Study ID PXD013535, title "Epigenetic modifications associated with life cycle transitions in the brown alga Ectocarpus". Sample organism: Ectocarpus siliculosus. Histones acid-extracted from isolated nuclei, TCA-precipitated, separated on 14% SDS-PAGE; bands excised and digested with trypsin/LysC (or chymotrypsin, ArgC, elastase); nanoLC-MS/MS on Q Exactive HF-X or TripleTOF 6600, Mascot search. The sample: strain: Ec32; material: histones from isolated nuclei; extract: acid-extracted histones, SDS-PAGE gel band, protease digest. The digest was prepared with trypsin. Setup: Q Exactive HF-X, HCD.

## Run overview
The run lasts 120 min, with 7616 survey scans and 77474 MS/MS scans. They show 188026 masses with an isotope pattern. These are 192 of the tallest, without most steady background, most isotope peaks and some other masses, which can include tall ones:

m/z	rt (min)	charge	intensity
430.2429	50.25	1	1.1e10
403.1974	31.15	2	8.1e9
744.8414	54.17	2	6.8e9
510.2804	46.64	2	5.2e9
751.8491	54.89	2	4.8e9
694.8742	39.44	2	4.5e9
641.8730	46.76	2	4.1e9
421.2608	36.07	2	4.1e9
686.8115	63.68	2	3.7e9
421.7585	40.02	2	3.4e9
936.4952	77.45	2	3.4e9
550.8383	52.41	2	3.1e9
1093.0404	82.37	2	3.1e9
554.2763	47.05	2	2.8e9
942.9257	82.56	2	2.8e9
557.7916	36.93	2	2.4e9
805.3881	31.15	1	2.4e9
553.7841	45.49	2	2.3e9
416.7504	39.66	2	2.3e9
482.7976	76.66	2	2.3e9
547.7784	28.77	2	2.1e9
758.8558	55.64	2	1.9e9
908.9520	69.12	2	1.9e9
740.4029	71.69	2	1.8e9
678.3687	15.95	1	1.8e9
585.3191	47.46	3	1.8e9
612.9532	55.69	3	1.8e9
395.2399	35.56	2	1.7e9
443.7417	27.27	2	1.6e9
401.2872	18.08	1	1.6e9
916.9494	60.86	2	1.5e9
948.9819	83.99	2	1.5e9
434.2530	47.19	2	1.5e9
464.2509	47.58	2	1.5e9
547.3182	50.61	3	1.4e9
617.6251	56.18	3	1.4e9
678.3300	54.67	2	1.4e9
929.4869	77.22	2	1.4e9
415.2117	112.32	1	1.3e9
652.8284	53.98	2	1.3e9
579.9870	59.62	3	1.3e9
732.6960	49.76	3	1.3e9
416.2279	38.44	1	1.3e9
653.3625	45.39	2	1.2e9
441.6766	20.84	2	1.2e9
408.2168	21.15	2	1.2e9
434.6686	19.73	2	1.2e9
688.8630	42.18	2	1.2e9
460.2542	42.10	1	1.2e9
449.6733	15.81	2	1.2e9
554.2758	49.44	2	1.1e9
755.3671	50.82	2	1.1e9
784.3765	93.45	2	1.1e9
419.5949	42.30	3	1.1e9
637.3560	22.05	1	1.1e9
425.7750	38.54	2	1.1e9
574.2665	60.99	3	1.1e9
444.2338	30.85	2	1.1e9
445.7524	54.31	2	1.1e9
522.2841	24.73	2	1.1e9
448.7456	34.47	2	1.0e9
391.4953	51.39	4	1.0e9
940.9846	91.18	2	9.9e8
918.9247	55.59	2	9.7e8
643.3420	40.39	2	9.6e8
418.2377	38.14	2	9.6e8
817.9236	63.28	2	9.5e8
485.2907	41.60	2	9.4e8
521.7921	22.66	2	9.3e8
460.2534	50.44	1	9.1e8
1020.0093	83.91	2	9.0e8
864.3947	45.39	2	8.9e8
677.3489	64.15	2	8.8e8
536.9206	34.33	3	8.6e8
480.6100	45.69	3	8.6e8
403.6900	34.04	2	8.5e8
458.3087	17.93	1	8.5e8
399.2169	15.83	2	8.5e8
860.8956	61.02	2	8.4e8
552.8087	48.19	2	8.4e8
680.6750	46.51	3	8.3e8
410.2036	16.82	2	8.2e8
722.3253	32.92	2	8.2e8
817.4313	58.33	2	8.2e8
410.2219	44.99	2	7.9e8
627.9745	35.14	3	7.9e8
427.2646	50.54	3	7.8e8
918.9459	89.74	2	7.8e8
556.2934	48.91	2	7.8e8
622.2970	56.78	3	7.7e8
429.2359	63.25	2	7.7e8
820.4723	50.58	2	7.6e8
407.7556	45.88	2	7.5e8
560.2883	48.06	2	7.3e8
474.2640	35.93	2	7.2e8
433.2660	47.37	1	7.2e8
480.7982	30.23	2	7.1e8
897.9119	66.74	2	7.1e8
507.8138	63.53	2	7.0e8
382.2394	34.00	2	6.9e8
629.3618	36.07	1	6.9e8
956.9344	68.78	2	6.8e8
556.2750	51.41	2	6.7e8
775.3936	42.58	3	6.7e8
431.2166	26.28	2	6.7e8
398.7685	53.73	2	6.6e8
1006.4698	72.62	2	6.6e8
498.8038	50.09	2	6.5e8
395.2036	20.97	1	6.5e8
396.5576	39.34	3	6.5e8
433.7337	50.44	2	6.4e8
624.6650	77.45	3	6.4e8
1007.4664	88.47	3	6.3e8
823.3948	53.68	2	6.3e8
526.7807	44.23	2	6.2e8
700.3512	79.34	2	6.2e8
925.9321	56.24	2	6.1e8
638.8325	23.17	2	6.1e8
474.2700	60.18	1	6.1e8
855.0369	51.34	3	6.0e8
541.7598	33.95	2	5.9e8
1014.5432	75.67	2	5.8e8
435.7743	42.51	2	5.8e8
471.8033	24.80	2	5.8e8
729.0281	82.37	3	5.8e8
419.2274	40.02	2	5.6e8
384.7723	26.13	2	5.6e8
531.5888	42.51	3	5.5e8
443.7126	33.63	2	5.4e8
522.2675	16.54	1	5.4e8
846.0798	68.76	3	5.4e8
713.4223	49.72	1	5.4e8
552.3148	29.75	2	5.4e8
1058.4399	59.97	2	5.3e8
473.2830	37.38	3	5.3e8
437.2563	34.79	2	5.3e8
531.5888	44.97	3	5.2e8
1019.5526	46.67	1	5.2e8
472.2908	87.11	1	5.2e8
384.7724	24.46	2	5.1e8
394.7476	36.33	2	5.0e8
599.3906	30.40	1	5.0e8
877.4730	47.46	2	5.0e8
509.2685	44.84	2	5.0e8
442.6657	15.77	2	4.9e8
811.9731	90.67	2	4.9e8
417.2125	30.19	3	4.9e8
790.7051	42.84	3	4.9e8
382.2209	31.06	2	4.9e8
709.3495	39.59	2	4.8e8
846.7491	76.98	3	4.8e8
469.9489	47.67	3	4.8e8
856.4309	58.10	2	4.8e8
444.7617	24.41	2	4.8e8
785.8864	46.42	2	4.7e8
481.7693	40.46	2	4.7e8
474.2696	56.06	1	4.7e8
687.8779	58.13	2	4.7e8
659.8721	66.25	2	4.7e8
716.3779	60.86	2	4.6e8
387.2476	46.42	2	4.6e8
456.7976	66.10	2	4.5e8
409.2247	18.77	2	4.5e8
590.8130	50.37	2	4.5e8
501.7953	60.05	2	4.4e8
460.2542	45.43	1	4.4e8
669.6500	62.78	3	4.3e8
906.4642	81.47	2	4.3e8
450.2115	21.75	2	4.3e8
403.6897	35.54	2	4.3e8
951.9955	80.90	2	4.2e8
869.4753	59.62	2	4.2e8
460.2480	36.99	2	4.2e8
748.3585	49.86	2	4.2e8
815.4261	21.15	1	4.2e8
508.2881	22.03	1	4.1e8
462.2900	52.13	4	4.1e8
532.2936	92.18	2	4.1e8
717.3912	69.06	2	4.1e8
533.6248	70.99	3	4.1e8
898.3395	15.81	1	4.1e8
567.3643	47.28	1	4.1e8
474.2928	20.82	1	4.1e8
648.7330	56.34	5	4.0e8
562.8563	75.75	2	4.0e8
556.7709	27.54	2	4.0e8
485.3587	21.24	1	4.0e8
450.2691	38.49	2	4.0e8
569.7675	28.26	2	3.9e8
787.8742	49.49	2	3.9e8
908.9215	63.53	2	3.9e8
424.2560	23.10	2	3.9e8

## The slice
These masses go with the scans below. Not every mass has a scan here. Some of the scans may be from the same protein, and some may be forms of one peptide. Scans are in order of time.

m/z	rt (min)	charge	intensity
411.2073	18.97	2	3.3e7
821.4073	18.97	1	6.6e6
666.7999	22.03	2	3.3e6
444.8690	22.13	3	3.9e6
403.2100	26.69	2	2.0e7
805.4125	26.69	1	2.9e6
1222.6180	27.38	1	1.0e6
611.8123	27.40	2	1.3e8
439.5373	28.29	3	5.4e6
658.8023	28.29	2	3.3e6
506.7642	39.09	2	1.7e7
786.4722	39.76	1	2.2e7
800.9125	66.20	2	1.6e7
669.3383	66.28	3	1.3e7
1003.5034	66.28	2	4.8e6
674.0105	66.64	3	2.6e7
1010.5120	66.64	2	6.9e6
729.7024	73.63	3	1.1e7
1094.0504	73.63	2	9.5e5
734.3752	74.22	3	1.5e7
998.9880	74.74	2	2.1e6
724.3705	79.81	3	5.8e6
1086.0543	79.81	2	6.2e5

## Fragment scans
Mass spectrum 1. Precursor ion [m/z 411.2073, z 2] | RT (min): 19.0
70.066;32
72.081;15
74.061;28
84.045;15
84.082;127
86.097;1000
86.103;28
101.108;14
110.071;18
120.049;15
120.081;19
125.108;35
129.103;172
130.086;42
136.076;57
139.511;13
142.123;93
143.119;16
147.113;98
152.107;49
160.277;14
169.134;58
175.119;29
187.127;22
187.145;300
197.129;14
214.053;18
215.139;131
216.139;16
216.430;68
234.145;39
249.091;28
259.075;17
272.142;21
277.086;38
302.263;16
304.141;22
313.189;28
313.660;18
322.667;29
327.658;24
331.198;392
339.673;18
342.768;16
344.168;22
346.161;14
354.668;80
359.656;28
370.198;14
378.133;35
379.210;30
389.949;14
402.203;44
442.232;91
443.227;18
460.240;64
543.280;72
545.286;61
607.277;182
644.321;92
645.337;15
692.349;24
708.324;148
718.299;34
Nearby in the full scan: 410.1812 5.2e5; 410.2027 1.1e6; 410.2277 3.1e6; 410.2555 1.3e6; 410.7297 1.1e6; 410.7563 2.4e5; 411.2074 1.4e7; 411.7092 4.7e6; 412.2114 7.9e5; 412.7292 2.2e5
Peak assignments: 147.113 is y(1); 234.145 is y(2); 331.198 is y(3); 460.240 is y(4); 607.277 is y(5); 304.141 is y(5)(2+); 708.324 is y(6); 354.668 is y(6)(2+); 215.139 is b(2); 129.103 is y(1)-H2O; 130.086 is y(1)-NH3; 313.189 is y(3)-H2O; 442.232 is y(4)-H2O; 543.280 is y(5)-CH4SO; 272.142 is y(5)-CH4SO(2+); 644.321 is y(6)-CH4SO; 322.667 is y(6)-CH4SO(2+); 197.129 is b(2)-H2O; 344.168 is b(3)-H2O; 187.145 is a(2); 379.210 is parent-CH4SO(2+); 402.203 is parent-H2O(2+); 249.091 is internal TM[Oxidation]; 259.075 is internal M[Oxidation]E-H2O; 277.086 is internal M[Oxidation]E; 378.133 is internal TM[Oxidation]E; 70.066 is Imm-P; 74.061 is Imm-T; 84.045 is Imm-E-H2O; 84.082 is Imm-K-NH3; 86.097 is Imm-L/I; 101.108 is Imm-K
First choice: LTM[Oxidation]EPSK, 0.99

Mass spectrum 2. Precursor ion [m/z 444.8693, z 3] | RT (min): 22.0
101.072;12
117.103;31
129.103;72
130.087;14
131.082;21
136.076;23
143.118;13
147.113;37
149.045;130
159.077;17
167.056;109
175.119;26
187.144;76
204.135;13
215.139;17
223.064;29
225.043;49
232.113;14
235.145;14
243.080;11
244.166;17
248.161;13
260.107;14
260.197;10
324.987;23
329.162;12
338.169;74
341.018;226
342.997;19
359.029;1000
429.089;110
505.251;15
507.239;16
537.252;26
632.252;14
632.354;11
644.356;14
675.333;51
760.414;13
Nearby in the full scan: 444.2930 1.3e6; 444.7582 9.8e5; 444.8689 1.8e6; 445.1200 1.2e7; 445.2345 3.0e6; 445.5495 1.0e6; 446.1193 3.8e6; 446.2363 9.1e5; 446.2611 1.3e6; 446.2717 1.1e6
Peak assignments: 147.113 is y(1); 248.161 is y(2); 537.252 is y(9)(2+); 260.107 is b(2); 129.103 is y(1)-H2O; 130.087 is y(1)-NH3; 505.251 is y(9)-CH4SO(2+); 232.113 is a(2); 329.162 is a(3)
First choice: VC[Carbamidomethyl]PSM[Oxidation]DHEITK, 0.90

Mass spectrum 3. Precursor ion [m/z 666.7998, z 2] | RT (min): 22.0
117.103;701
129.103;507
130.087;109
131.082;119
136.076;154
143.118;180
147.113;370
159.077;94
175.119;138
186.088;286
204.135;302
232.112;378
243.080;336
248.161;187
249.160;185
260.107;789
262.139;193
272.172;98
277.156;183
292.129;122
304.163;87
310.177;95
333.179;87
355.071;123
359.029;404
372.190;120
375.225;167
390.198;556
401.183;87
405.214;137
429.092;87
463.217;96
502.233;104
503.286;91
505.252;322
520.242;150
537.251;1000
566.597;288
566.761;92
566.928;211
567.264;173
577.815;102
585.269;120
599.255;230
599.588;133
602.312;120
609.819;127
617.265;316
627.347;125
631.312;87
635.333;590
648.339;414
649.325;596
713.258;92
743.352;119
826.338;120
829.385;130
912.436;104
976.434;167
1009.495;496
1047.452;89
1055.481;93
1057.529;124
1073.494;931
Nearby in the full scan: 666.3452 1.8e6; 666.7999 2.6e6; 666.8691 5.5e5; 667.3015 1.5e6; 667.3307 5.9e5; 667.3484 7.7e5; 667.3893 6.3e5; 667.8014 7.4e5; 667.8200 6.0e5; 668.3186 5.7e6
The same neutral mass as scan 2, in a different charge state and at about the same time. Shared peaks include that scan's b(2), y(1), y(2) and y(9)(2+).
Peak assignments: 147.113 is y(1); 248.161 is y(2); 627.347 is y(5); 976.434 is y(8); 1073.494 is y(9); 537.251 is y(9)(2+); 617.265 is y(10)(2+); 260.107 is b(2); 129.103 is y(1)-H2O; 130.087 is y(1)-NH3; 1009.495 is y(9)-CH4SO; 1055.481 is y(9)-H2O; 505.252 is y(9)-CH4SO(2+); 585.269 is y(10)-CH4SO(2+); 232.112 is a(2); 713.258 is internal PSM[Oxidation]DHE
First choice: VC[Carbamidomethyl]PSM[Oxidation]DHEITK, 0.99

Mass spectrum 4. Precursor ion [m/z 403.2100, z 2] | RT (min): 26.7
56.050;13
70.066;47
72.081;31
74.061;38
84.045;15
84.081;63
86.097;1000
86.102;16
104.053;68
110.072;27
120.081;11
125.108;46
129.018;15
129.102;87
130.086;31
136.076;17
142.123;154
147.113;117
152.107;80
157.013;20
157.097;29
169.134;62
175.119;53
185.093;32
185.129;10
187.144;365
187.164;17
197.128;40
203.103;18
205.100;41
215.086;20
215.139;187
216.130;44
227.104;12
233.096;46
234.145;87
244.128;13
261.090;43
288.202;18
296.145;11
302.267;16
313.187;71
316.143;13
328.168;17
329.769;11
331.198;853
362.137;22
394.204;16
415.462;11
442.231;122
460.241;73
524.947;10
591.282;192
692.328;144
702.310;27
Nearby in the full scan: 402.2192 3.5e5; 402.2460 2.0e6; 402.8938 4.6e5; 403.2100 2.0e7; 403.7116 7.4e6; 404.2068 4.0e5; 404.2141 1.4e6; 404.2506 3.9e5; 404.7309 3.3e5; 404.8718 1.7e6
Against scan 1, this peptide measures about 15.99 Da lighter. The peaks in common include scan 1's b(2), y(1), y(2), y(3) and y(4). Moved by the same mass, divided by the ion's charge: scan 1's y(5) to 591.282, y(5)(2+) to 296.145, y(6) to 692.328.
Peak assignments: 147.113 is y(1); 234.145 is y(2); 331.198 is y(3); 460.241 is y(4); 591.282 is y(5); 296.145 is y(5)(2+); 692.328 is y(6); 215.139 is b(2); 129.102 is y(1)-H2O; 130.086 is y(1)-NH3; 313.187 is y(3)-H2O; 442.231 is y(4)-H2O; 197.128 is b(2)-H2O; 328.168 is b(3)-H2O; 187.144 is a(2); 394.204 is parent-H2O(2+); 157.097 is internal PS-CO; 185.093 is internal PS; 205.100 is internal TM-CO; 215.086 is internal TM-H2O; 227.104 is internal EP; 233.096 is internal TM; 261.090 is internal ME; 362.137 is internal TME; 70.066 is Imm-P; 74.061 is Imm-T; 84.045 is Imm-E-H2O; 84.081 is Imm-K-NH3; 86.097 is Imm-L/I; 104.053 is Imm-M
First choice: LTMEPSK, 0.99

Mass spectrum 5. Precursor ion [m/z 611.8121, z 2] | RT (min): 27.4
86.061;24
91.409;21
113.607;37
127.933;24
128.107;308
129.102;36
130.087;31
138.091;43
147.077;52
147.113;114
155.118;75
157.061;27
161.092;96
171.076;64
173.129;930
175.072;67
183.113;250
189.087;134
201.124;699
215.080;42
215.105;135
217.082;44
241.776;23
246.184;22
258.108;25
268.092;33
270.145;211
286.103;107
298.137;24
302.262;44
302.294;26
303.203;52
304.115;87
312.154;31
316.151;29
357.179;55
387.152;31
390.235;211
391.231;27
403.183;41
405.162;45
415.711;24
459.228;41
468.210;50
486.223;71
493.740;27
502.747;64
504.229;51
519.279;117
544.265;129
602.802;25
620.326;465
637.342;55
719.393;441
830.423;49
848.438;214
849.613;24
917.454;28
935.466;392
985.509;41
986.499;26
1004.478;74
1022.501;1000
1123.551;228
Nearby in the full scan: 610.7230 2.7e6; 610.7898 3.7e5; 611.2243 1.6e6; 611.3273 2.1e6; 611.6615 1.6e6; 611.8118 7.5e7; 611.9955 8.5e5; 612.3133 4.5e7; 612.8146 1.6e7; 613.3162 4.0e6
Peak assignments: 147.113 is y(1); 246.184 is y(2); 303.203 is y(3); 390.235 is y(4); 519.279 is y(5); 620.326 is y(6); 719.393 is y(7); 848.438 is y(8); 935.466 is y(9); 1022.501 is y(10); 1123.551 is y(11); 201.124 is b(2); 504.229 is b(5); 129.102 is y(1)-H2O; 130.087 is y(1)-NH3; 830.423 is y(8)-H2O; 917.454 is y(9)-H2O; 459.228 is y(9)-H2O(2+); 502.747 is y(10)-H2O(2+); 183.113 is b(2)-H2O; 270.145 is b(3)-H2O; 357.179 is b(4)-H2O; 486.223 is b(5)-H2O; 173.129 is a(2); 602.802 is parent-H2O(2+); 147.077 is internal SS-CO; 157.061 is internal SS-H2O; 161.092 is internal TS-CO; 171.076 is internal TS-H2O; 175.072 is internal SS; 189.087 is internal TS; 217.082 is internal SE; 286.103 is internal SSE-H2O; 304.115 is internal SSE; 316.151 is internal SEV; 403.183 is internal SSEV; 405.162 is internal TSSE
First choice: VTSSEVTESGVK, 0.99

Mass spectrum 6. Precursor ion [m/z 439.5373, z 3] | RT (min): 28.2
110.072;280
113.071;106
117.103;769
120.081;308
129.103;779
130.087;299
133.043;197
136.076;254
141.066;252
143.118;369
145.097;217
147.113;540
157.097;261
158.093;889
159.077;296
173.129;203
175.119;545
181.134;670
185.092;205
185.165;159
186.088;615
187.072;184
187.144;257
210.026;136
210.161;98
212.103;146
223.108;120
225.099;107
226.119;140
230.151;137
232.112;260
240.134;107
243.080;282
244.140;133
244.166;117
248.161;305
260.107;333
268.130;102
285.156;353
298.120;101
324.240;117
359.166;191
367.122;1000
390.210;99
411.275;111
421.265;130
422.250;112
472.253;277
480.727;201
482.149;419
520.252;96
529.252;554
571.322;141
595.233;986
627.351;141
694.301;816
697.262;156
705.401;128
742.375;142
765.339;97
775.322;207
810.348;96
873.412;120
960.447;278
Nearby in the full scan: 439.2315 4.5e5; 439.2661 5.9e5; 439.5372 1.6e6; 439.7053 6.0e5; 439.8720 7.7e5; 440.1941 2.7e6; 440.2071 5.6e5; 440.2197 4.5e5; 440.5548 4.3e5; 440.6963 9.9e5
Compared with scan 3, the neutral mass is about 15.99 Da lighter. Shared peaks include that scan's b(2), y(1), y(2) and y(5). Shifted by that mass, divided by the ion's charge: that scan's y(8) to 960.447, y(9)(2+) to 529.252.
Peak assignments: 147.113 is y(1); 248.161 is y(2); 627.351 is y(5); 742.375 is y(6); 873.412 is y(7); 960.447 is y(8); 480.727 is y(8)(2+); 529.252 is y(9)(2+); 260.107 is b(2); 129.103 is y(1)-H2O; 130.087 is y(1)-NH3; 230.151 is y(2)-H2O; 520.252 is y(9)-H2O(2+); 232.112 is a(2); 697.262 is internal PSMDHE; 110.072 is Imm-H; 133.043 is Imm-C(cam)
First choice: VC[Carbamidomethyl]PSMDHEITK, 0.99

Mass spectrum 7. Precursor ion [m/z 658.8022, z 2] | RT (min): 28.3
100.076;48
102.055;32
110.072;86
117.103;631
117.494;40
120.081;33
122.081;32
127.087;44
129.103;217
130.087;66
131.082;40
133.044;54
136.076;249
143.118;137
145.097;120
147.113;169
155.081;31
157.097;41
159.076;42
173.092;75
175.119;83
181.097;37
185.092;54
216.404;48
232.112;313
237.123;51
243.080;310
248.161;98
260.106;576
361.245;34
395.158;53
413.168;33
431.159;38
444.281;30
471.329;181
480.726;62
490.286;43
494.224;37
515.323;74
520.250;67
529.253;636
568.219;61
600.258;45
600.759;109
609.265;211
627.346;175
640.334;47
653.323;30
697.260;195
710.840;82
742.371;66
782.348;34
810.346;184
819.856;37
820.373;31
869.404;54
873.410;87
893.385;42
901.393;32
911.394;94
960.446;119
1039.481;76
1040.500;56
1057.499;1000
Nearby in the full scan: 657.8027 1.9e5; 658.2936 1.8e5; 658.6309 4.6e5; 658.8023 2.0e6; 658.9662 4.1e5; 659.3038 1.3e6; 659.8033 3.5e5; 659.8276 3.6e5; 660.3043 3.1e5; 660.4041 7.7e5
Same neutral mass as scan 6, in a different charge state and at about the same time. Shared peaks include scan 6's y(1), y(2), y(5), y(6), y(7), y(8), y(8)(2+) and y(9)(2+).
Peak assignments: 147.113 is y(1); 248.161 is y(2); 361.245 is y(3); 490.286 is y(4); 627.346 is y(5); 742.371 is y(6); 873.410 is y(7); 960.446 is y(8); 480.726 is y(8)(2+); 1057.499 is y(9); 529.253 is y(9)(2+); 609.265 is y(10)(2+); 260.106 is b(2); 129.103 is y(1)-H2O; 130.087 is y(1)-NH3; 1039.481 is y(9)-H2O; 520.250 is y(9)-H2O(2+); 600.258 is y(10)-H2O(2+); 600.759 is y(10)-NH3(2+); 232.112 is a(2); 157.097 is internal PS-CO; 185.092 is internal PS; 431.159 is internal PSMD; 568.219 is internal PSMDH; 697.260 is internal PSMDHE; 102.055 is Imm-E; 110.072 is Imm-H; 133.044 is Imm-C(cam)
First choice: VC[Carbamidomethyl]PSMDHEITK, 0.99

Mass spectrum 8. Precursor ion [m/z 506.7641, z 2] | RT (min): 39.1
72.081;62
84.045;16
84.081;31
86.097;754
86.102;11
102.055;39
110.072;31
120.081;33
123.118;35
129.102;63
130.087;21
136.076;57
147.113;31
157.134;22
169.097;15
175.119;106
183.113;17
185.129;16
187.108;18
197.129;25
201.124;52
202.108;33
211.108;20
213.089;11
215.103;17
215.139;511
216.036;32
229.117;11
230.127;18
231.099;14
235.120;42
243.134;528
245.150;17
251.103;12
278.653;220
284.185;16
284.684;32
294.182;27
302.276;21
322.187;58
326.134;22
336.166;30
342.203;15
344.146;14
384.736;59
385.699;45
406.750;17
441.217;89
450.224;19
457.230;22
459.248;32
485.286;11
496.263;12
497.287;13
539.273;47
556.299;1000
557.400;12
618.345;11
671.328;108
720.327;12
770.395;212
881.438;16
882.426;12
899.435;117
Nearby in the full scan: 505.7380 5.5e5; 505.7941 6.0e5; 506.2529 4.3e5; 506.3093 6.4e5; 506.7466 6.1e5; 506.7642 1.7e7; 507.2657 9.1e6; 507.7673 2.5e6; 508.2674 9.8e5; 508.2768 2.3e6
Peak assignments: 175.119 is y(1); 322.187 is y(2); 459.248 is y(3); 556.299 is y(4); 278.653 is y(4)(2+); 671.328 is y(5); 336.166 is y(5)(2+); 770.395 is y(6); 385.699 is y(6)(2+); 899.435 is y(7); 450.224 is y(7)(2+); 243.134 is b(2); 342.203 is b(3); 457.230 is b(4); 539.273 is y(4)-NH3; 441.217 is y(7)-H2O(2+); 215.139 is a(2); 187.108 is internal VD-CO; 201.124 is internal EV-CO; 211.108 is internal EV-H2O; 213.089 is internal DP; 215.103 is internal VD; 229.117 is internal EV; 235.120 is internal PH; 326.134 is internal EVD-H2O; 344.146 is internal EVD; 72.081 is Imm-V; 84.045 is Imm-E-H2O; 86.097 is Imm-L/I; 102.055 is Imm-E; 110.072 is Imm-H; 120.081 is Imm-F
First choice: IEVDPHFR, 0.99

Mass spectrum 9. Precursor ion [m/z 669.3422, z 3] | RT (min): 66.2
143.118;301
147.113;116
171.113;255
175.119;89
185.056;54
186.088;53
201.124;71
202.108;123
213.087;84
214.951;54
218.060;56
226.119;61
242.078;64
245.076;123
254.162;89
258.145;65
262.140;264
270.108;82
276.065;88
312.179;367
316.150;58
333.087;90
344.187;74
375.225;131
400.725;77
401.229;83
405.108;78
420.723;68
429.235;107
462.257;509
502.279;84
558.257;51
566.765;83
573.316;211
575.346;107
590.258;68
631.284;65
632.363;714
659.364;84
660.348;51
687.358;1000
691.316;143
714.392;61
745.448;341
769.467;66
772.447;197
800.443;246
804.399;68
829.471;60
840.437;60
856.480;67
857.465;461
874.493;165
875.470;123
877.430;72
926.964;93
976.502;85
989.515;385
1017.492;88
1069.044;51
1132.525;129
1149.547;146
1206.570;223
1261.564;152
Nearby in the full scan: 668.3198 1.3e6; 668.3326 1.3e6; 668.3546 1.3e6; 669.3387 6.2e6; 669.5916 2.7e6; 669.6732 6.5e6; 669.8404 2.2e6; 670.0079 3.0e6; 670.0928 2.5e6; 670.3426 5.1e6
Peak assignments: 147.113 is y(1); 262.140 is y(2); 375.225 is y(3); 462.257 is y(4); 575.346 is y(5); 632.363 is y(6); 745.448 is y(7); 874.493 is y(8); 989.515 is y(9); 1149.547 is y(10); 1206.570 is y(11); 254.162 is b(2); 401.229 is b(3); 502.279 is b(4); 573.316 is b(5); 687.358 is b(6); 800.443 is b(7); 400.725 is b(7)(2+); 857.465 is b(8); 429.235 is b(8)(2+); 1017.492 is b(9); 1132.525 is b(10); 566.765 is b(10)(2+); 1261.564 is b(11); 631.284 is b(11)(2+); 856.480 is y(8)-H2O; 840.437 is b(8)-NH3; 420.723 is b(8)-NH3(2+); 558.257 is b(10)-NH3(2+); 659.364 is a(6); 772.447 is a(7); 829.471 is a(8); 143.118 is internal LG-CO; 171.113 is internal LG; 186.088 is internal AN; 201.124 is internal IS; 218.060 is internal GC[Carbamidomethyl]; 245.076 is internal DE; 258.145 is internal GIS; 276.065 is internal C[Carbamidomethyl]D; 316.150 is internal SLD; 333.087 is internal GC[Carbamidomethyl]D; 405.108 is internal C[Carbamidomethyl]DE
First choice: RPFTANLGC[Carbamidomethyl]DELGISLDK, 0.99

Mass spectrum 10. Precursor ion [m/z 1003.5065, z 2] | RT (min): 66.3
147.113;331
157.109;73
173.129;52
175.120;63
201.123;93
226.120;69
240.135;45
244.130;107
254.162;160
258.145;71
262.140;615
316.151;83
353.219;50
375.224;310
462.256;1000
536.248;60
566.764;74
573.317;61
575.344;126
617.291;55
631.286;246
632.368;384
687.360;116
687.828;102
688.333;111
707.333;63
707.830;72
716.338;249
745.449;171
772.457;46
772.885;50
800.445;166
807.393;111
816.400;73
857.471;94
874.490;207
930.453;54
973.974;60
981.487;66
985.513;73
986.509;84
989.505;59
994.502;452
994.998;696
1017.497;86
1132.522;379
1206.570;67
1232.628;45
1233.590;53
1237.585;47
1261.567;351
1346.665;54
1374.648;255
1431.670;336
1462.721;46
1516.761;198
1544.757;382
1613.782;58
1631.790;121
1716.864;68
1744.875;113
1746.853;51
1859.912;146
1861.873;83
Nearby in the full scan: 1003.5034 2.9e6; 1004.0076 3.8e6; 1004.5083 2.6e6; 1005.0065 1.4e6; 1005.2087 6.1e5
The same neutral mass as scan 9, in a different charge state and at about the same time. Shared peaks include that scan's y(2), y(3), y(4), y(5), y(6), y(7), y(8) and y(11).
Peak assignments: 147.113 is y(1); 262.140 is y(2); 375.224 is y(3); 462.256 is y(4); 575.344 is y(5); 632.368 is y(6); 745.449 is y(7); 874.490 is y(8); 1206.570 is y(11); 254.162 is b(2); 573.317 is b(5); 687.360 is b(6); 800.445 is b(7); 857.471 is b(8); 1017.497 is b(9); 1132.522 is b(10); 566.764 is b(10)(2+); 1261.567 is b(11); 631.286 is b(11)(2+); 1374.648 is b(12); 687.828 is b(12)(2+); 1431.670 is b(13); 716.338 is b(13)(2+); 1544.757 is b(14); 772.885 is b(14)(2+); 1631.790 is b(15); 816.400 is b(15)(2+); 1744.875 is b(16); 1859.912 is b(17); 930.453 is b(17)(2+); 244.130 is y(2)-H2O; 707.333 is b(13)-H2O(2+); 707.830 is b(13)-NH3(2+); 1613.782 is b(15)-H2O; 807.393 is b(15)-H2O(2+); 989.505 is a(9); 1516.761 is a(14); 994.502 is parent-H2O(2+); 994.998 is parent-NH3(2+); 173.129 is internal IS-CO; 201.123 is internal IS; 240.135 is internal GIS-H2O; 258.145 is internal GIS; 316.151 is internal SLD; 688.333 is b(12)(2+) iso1
First choice: RPFTANLGC[Carbamidomethyl]DELGISLDK, 0.99

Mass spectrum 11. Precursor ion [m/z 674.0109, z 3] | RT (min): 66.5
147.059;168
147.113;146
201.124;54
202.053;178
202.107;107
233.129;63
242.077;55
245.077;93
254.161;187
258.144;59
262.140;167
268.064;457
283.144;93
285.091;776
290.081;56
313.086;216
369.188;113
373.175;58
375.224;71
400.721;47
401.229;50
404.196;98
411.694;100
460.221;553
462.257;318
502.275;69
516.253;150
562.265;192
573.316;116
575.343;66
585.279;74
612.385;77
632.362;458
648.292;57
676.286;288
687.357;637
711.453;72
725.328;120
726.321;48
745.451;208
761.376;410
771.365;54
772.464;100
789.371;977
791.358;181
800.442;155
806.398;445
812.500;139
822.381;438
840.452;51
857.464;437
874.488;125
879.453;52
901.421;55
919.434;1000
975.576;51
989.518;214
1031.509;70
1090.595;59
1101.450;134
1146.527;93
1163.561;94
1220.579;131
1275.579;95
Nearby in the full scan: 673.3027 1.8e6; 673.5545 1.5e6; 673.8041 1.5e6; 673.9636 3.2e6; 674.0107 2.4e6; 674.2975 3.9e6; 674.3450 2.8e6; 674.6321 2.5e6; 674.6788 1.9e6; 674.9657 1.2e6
Relative to scan 9, this peptide measures about 14.01 Da heavier. Recurring here: scan 9's y(2), y(3), y(4), y(5), y(6), y(7), y(8) and y(9). Shifted by that mass: that scan's b(9) to 1031.509, b(10) to 1146.527, b(11) to 1275.579, y(10) to 1163.561, y(11) to 1220.579.
Peak assignments: 147.113 is y(1); 262.140 is y(2); 375.224 is y(3); 462.257 is y(4); 575.343 is y(5); 632.362 is y(6); 745.451 is y(7); 874.488 is y(8); 989.518 is y(9); 1163.561 is y(10); 1220.579 is y(11); 254.161 is b(2); 401.229 is b(3); 502.275 is b(4); 573.316 is b(5); 687.357 is b(6); 800.442 is b(7); 400.721 is b(7)(2+); 857.464 is b(8); 1031.509 is b(9); 516.253 is b(9)(2+); 1146.527 is b(10); 1275.579 is b(11); 258.144 is internal GIS
First choice: RPFTANLGC[Propionamide]DELGISLDK, 0.90

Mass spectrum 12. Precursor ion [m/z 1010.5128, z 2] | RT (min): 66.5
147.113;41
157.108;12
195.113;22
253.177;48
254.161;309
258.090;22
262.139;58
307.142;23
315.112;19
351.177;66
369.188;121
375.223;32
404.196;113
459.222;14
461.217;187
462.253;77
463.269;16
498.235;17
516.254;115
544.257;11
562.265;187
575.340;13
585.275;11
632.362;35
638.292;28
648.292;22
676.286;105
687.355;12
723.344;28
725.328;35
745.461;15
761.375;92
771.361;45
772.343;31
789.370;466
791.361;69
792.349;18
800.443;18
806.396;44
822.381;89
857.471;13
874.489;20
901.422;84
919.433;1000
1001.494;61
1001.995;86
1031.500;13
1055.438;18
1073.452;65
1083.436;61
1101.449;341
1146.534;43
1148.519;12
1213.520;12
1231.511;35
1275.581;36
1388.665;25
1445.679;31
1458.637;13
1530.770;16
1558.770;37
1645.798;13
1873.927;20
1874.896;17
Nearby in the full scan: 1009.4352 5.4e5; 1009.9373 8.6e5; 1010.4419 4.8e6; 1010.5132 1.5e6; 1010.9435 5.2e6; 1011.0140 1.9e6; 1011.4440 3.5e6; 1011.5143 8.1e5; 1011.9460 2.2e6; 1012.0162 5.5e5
The same neutral mass as scan 11, at another charge and at about the same time. Shared peaks include scan 11's b(11), y(1), y(2), y(3), y(4), y(5), y(6) and y(8).
Peak assignments: 147.113 is y(1); 262.139 is y(2); 375.223 is y(3); 462.253 is y(4); 575.340 is y(5); 632.362 is y(6); 874.489 is y(8); 254.161 is b(2); 687.355 is b(6); 800.443 is b(7); 857.471 is b(8); 1031.500 is b(9); 516.254 is b(9)(2+); 1146.534 is b(10); 1275.581 is b(11); 638.292 is b(11)(2+); 1388.665 is b(12); 1445.679 is b(13); 723.344 is b(13)(2+); 1558.770 is b(14); 1645.798 is b(15); 1873.927 is b(17); 771.361 is b(14)-NH3(2+); 1530.770 is a(14); 1001.494 is parent-H2O(2+); 1001.995 is parent-NH3(2+)
First choice: RPFTANLGC[Propionamide]DELGISLDK, 0.75; else something else, 0.25

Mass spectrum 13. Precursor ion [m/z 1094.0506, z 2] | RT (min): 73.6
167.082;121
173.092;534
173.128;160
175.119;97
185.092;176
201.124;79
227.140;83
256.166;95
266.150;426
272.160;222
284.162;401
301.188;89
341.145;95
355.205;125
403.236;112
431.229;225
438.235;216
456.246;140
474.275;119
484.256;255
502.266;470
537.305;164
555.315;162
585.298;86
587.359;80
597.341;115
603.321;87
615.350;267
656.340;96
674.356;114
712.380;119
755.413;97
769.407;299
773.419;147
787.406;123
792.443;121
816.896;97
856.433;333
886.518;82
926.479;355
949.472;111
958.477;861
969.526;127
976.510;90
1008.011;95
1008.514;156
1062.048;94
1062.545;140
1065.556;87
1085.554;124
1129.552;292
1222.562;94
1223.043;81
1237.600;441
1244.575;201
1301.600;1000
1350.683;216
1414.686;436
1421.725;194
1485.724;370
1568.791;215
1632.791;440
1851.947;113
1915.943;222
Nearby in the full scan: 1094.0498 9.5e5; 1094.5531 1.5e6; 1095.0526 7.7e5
Peak assignments: 355.205 is y(3); 712.380 is y(6); 769.407 is y(7); 856.433 is y(8); 969.526 is y(9); 1129.552 is y(10); 1244.575 is y(11); 1301.600 is y(12); 1414.686 is y(13); 1485.724 is y(14); 1632.791 is y(15); 816.896 is y(15)(2+); 1915.943 is y(18); 958.477 is y(18)(2+); 1008.011 is y(19)(2+); 173.092 is b(2); 272.160 is b(3); 456.246 is b(5); 555.315 is b(6); 773.419 is b(8); 1065.556 is y(10)-CH4SO; 1237.600 is y(12)-CH4SO; 1350.683 is y(13)-CH4SO; 1421.725 is y(14)-CH4SO; 1568.791 is y(15)-CH4SO; 1851.947 is y(18)-CH4SO; 926.479 is y(18)-CH4SO(2+); 949.472 is y(18)-H2O(2+); 438.235 is b(5)-H2O; 537.305 is b(6)-H2O; 755.413 is b(8)-H2O; 1062.048 is parent-CH4SO(2+); 167.082 is internal PS-H2O; 173.128 is internal IS-CO; 185.092 is internal PS; 201.124 is internal IS; 266.150 is internal VPS-H2O; 284.162 is internal VPS; 431.229 is internal PSVF; 502.266 is internal PSVFA; 615.350 is internal PSVFAI; 1008.514 is y(19)(2+) iso1; 1062.545 is parent-CH4SO(2+) iso1
First choice: TAVPSVFAIGDC[Carbamidomethyl]ISGPM[Oxidation]LAHK, 0.99

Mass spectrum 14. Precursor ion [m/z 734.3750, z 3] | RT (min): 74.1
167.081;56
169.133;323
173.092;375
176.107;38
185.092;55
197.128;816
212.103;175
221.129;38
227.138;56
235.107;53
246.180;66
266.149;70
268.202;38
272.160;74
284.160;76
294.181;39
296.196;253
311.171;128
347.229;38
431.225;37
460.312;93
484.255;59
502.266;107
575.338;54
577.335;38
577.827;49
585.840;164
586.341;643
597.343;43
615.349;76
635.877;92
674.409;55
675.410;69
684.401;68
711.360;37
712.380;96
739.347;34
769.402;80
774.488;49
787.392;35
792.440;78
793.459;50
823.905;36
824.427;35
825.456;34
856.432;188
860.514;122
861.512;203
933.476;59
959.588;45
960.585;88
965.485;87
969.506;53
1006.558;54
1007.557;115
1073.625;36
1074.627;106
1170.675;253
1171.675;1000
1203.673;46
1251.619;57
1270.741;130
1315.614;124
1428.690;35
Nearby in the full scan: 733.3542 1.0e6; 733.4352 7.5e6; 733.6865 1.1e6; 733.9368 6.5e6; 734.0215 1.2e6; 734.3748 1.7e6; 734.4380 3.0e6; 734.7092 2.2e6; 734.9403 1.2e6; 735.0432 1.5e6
Peak assignments: 712.380 is y(6); 769.402 is y(7); 856.432 is y(8); 1315.614 is y(12); 1428.690 is y(13); 823.905 is y(15)(2+); 965.485 is y(18)(2+); 173.092 is b(2); 272.160 is b(3); 792.440 is y(8)-CH4SO; 1251.619 is y(12)-CH4SO; 933.476 is y(18)-CH4SO(2+)
First choice: TAVPSVFAIGDC[Propionamide]ISGPM[Oxidation]LAHK, 0.35; else something else, 0.65

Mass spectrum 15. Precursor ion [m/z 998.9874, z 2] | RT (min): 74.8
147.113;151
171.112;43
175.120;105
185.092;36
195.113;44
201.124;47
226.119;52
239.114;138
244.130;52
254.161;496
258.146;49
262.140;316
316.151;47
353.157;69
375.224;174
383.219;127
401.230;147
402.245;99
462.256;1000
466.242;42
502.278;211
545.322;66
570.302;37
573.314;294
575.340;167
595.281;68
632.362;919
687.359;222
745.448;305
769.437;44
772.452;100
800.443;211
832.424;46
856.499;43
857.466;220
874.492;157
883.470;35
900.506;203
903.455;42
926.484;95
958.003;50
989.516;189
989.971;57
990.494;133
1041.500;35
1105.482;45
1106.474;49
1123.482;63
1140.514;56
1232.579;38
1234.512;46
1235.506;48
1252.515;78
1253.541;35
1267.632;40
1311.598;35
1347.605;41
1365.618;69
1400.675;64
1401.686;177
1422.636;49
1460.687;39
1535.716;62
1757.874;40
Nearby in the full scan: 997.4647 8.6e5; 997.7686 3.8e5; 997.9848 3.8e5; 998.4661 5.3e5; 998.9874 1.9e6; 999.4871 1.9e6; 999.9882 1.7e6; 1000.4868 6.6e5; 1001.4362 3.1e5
Against scan 10, the neutral mass is about 9.04 Da lighter. The peaks in common include that scan's y(1), y(2), y(3), y(4), y(5), y(6), y(7) and y(8). Moved by the same mass: that scan's b(10) to 1123.482, b(12) to 1365.618, b(13) to 1422.636, b(14) to 1535.716.
Peak assignments: 147.113 is y(1); 262.140 is y(2); 375.224 is y(3); 462.256 is y(4); 575.340 is y(5); 632.362 is y(6); 745.448 is y(7); 874.492 is y(8); 989.516 is y(9); 1140.514 is y(10); 254.161 is b(2); 401.230 is b(3); 502.278 is b(4); 573.314 is b(5); 687.359 is b(6); 800.443 is b(7); 857.466 is b(8); 1123.482 is b(10); 1365.618 is b(12); 1422.636 is b(13); 1535.716 is b(14); 244.130 is y(2)-H2O; 383.219 is b(3)-H2O; 1105.482 is b(10)-H2O; 1234.512 is b(11)-H2O; 1235.506 is b(11)-NH3; 1347.605 is b(12)-H2O; 545.322 is a(5); 772.452 is a(7); 171.112 is internal LG; 201.124 is internal IS; 258.146 is internal GIS; 316.151 is internal SLD
First choice: RPFTANLGC[Trioxidation]DELGISLDK, 0.90

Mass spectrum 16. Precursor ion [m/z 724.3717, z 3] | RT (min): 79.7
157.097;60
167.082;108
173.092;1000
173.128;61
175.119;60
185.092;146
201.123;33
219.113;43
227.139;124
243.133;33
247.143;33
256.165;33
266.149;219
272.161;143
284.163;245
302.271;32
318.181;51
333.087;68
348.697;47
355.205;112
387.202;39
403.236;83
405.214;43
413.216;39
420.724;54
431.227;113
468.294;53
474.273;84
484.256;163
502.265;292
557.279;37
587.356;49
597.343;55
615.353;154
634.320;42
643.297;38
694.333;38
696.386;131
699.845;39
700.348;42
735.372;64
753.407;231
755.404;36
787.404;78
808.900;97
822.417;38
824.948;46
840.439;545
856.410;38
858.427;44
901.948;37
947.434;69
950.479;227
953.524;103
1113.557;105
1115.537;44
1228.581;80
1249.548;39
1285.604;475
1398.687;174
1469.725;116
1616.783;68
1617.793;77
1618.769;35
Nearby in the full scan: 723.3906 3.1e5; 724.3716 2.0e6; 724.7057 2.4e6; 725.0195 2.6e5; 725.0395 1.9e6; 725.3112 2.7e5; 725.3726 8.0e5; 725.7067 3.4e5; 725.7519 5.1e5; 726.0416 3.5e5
Against scan 13, the neutral mass is about 15.99 Da lighter. The peaks in common include that scan's b(2), b(3) and y(3). Moved by the same mass: that scan's y(6) to 696.386, y(7) to 753.407, y(8) to 840.439, y(9) to 953.524, y(10) to 1113.557.
Peak assignments: 355.205 is y(3); 468.294 is y(4); 696.386 is y(6); 348.697 is y(6)(2+); 753.407 is y(7); 840.439 is y(8); 420.724 is y(8)(2+); 953.524 is y(9); 1113.557 is y(10); 557.279 is y(10)(2+); 1228.581 is y(11); 1285.604 is y(12); 643.297 is y(12)(2+); 1398.687 is y(13); 699.845 is y(13)(2+); 1469.725 is y(14); 735.372 is y(14)(2+); 1616.783 is y(15); 808.900 is y(15)(2+); 858.427 is y(16)(2+); 901.948 is y(17)(2+); 950.479 is y(18)(2+); 173.092 is b(2); 272.161 is b(3); 755.404 is b(8)-H2O; 157.097 is internal PS-CO; 167.082 is internal PS-H2O; 173.128 is internal IS-CO; 185.092 is internal PS; 201.123 is internal IS; 219.113 is internal FA; 247.143 is internal VF; 266.149 is internal VPS-H2O; 284.163 is internal VPS; 318.181 is internal VFA; 333.087 is internal GDC[Carbamidomethyl]; 405.214 is internal SVFA; 431.227 is internal PSVF; 502.265 is internal PSVFA; 615.353 is internal PSVFAI; 700.348 is y(13)(2+) iso1; 1617.793 is y(15) iso1
First choice: TAVPSVFAIGDC[Carbamidomethyl]ISGPMLAHK, 0.99

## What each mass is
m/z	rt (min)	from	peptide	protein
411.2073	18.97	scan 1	LTM[Oxidation]EPSK	GCSL
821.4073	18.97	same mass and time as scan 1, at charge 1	LTM[Oxidation]EPSK	GCSL
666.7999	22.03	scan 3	VC[Carbamidomethyl]PSM[Oxidation]DHEITK	GCSL
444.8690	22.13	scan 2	VC[Carbamidomethyl]PSM[Oxidation]DHEITK	GCSL
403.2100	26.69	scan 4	LTMEPSK	GCSL
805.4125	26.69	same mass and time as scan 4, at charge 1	LTMEPSK	GCSL
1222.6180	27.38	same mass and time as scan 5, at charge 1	VTSSEVTESGVK	GCSL
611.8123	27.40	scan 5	VTSSEVTESGVK	GCSL
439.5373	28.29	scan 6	VC[Carbamidomethyl]PSMDHEITK	GCSL
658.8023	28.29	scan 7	VC[Carbamidomethyl]PSMDHEITK	GCSL
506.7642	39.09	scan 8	IEVDPHFR	GCSL
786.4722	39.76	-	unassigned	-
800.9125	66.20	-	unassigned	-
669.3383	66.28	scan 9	RPFTANLGC[Carbamidomethyl]DELGISLDK	GCSL
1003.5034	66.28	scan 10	RPFTANLGC[Carbamidomethyl]DELGISLDK	GCSL
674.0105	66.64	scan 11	RPFTANLGC[Propionamide]DELGISLDK	GCSL
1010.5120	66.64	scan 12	RPFTANLGC[Propionamide]DELGISLDK (uncertain)	GCSL, if the peptide is right
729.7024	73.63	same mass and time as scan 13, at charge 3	TAVPSVFAIGDC[Carbamidomethyl]ISGPM[Oxidation]LAHK	GCSL
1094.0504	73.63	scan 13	TAVPSVFAIGDC[Carbamidomethyl]ISGPM[Oxidation]LAHK	GCSL
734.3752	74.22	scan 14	TAVPSVFAIGDC[Propionamide]ISGPM[Oxidation]LAHK (only a guess)	GCSL, if the peptide is right
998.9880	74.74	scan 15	RPFTANLGC[Trioxidation]DELGISLDK	GCSL
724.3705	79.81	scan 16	TAVPSVFAIGDC[Carbamidomethyl]ISGPMLAHK	GCSL
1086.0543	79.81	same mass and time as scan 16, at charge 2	TAVPSVFAIGDC[Carbamidomethyl]ISGPMLAHK	GCSL

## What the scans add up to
- Scans 1, 2, 3, 4, 5, 6, 7, 8, 9, 10, 11, 13, 15 and 16: 6 peptides of Dihydrolipoyl dehydrogenase (GCSL, D8LBF4). These scans cover residues 244-254, 273-291, 310-327 and 331-359 of its 502 residues. Scans 12 and 14 may belong here too.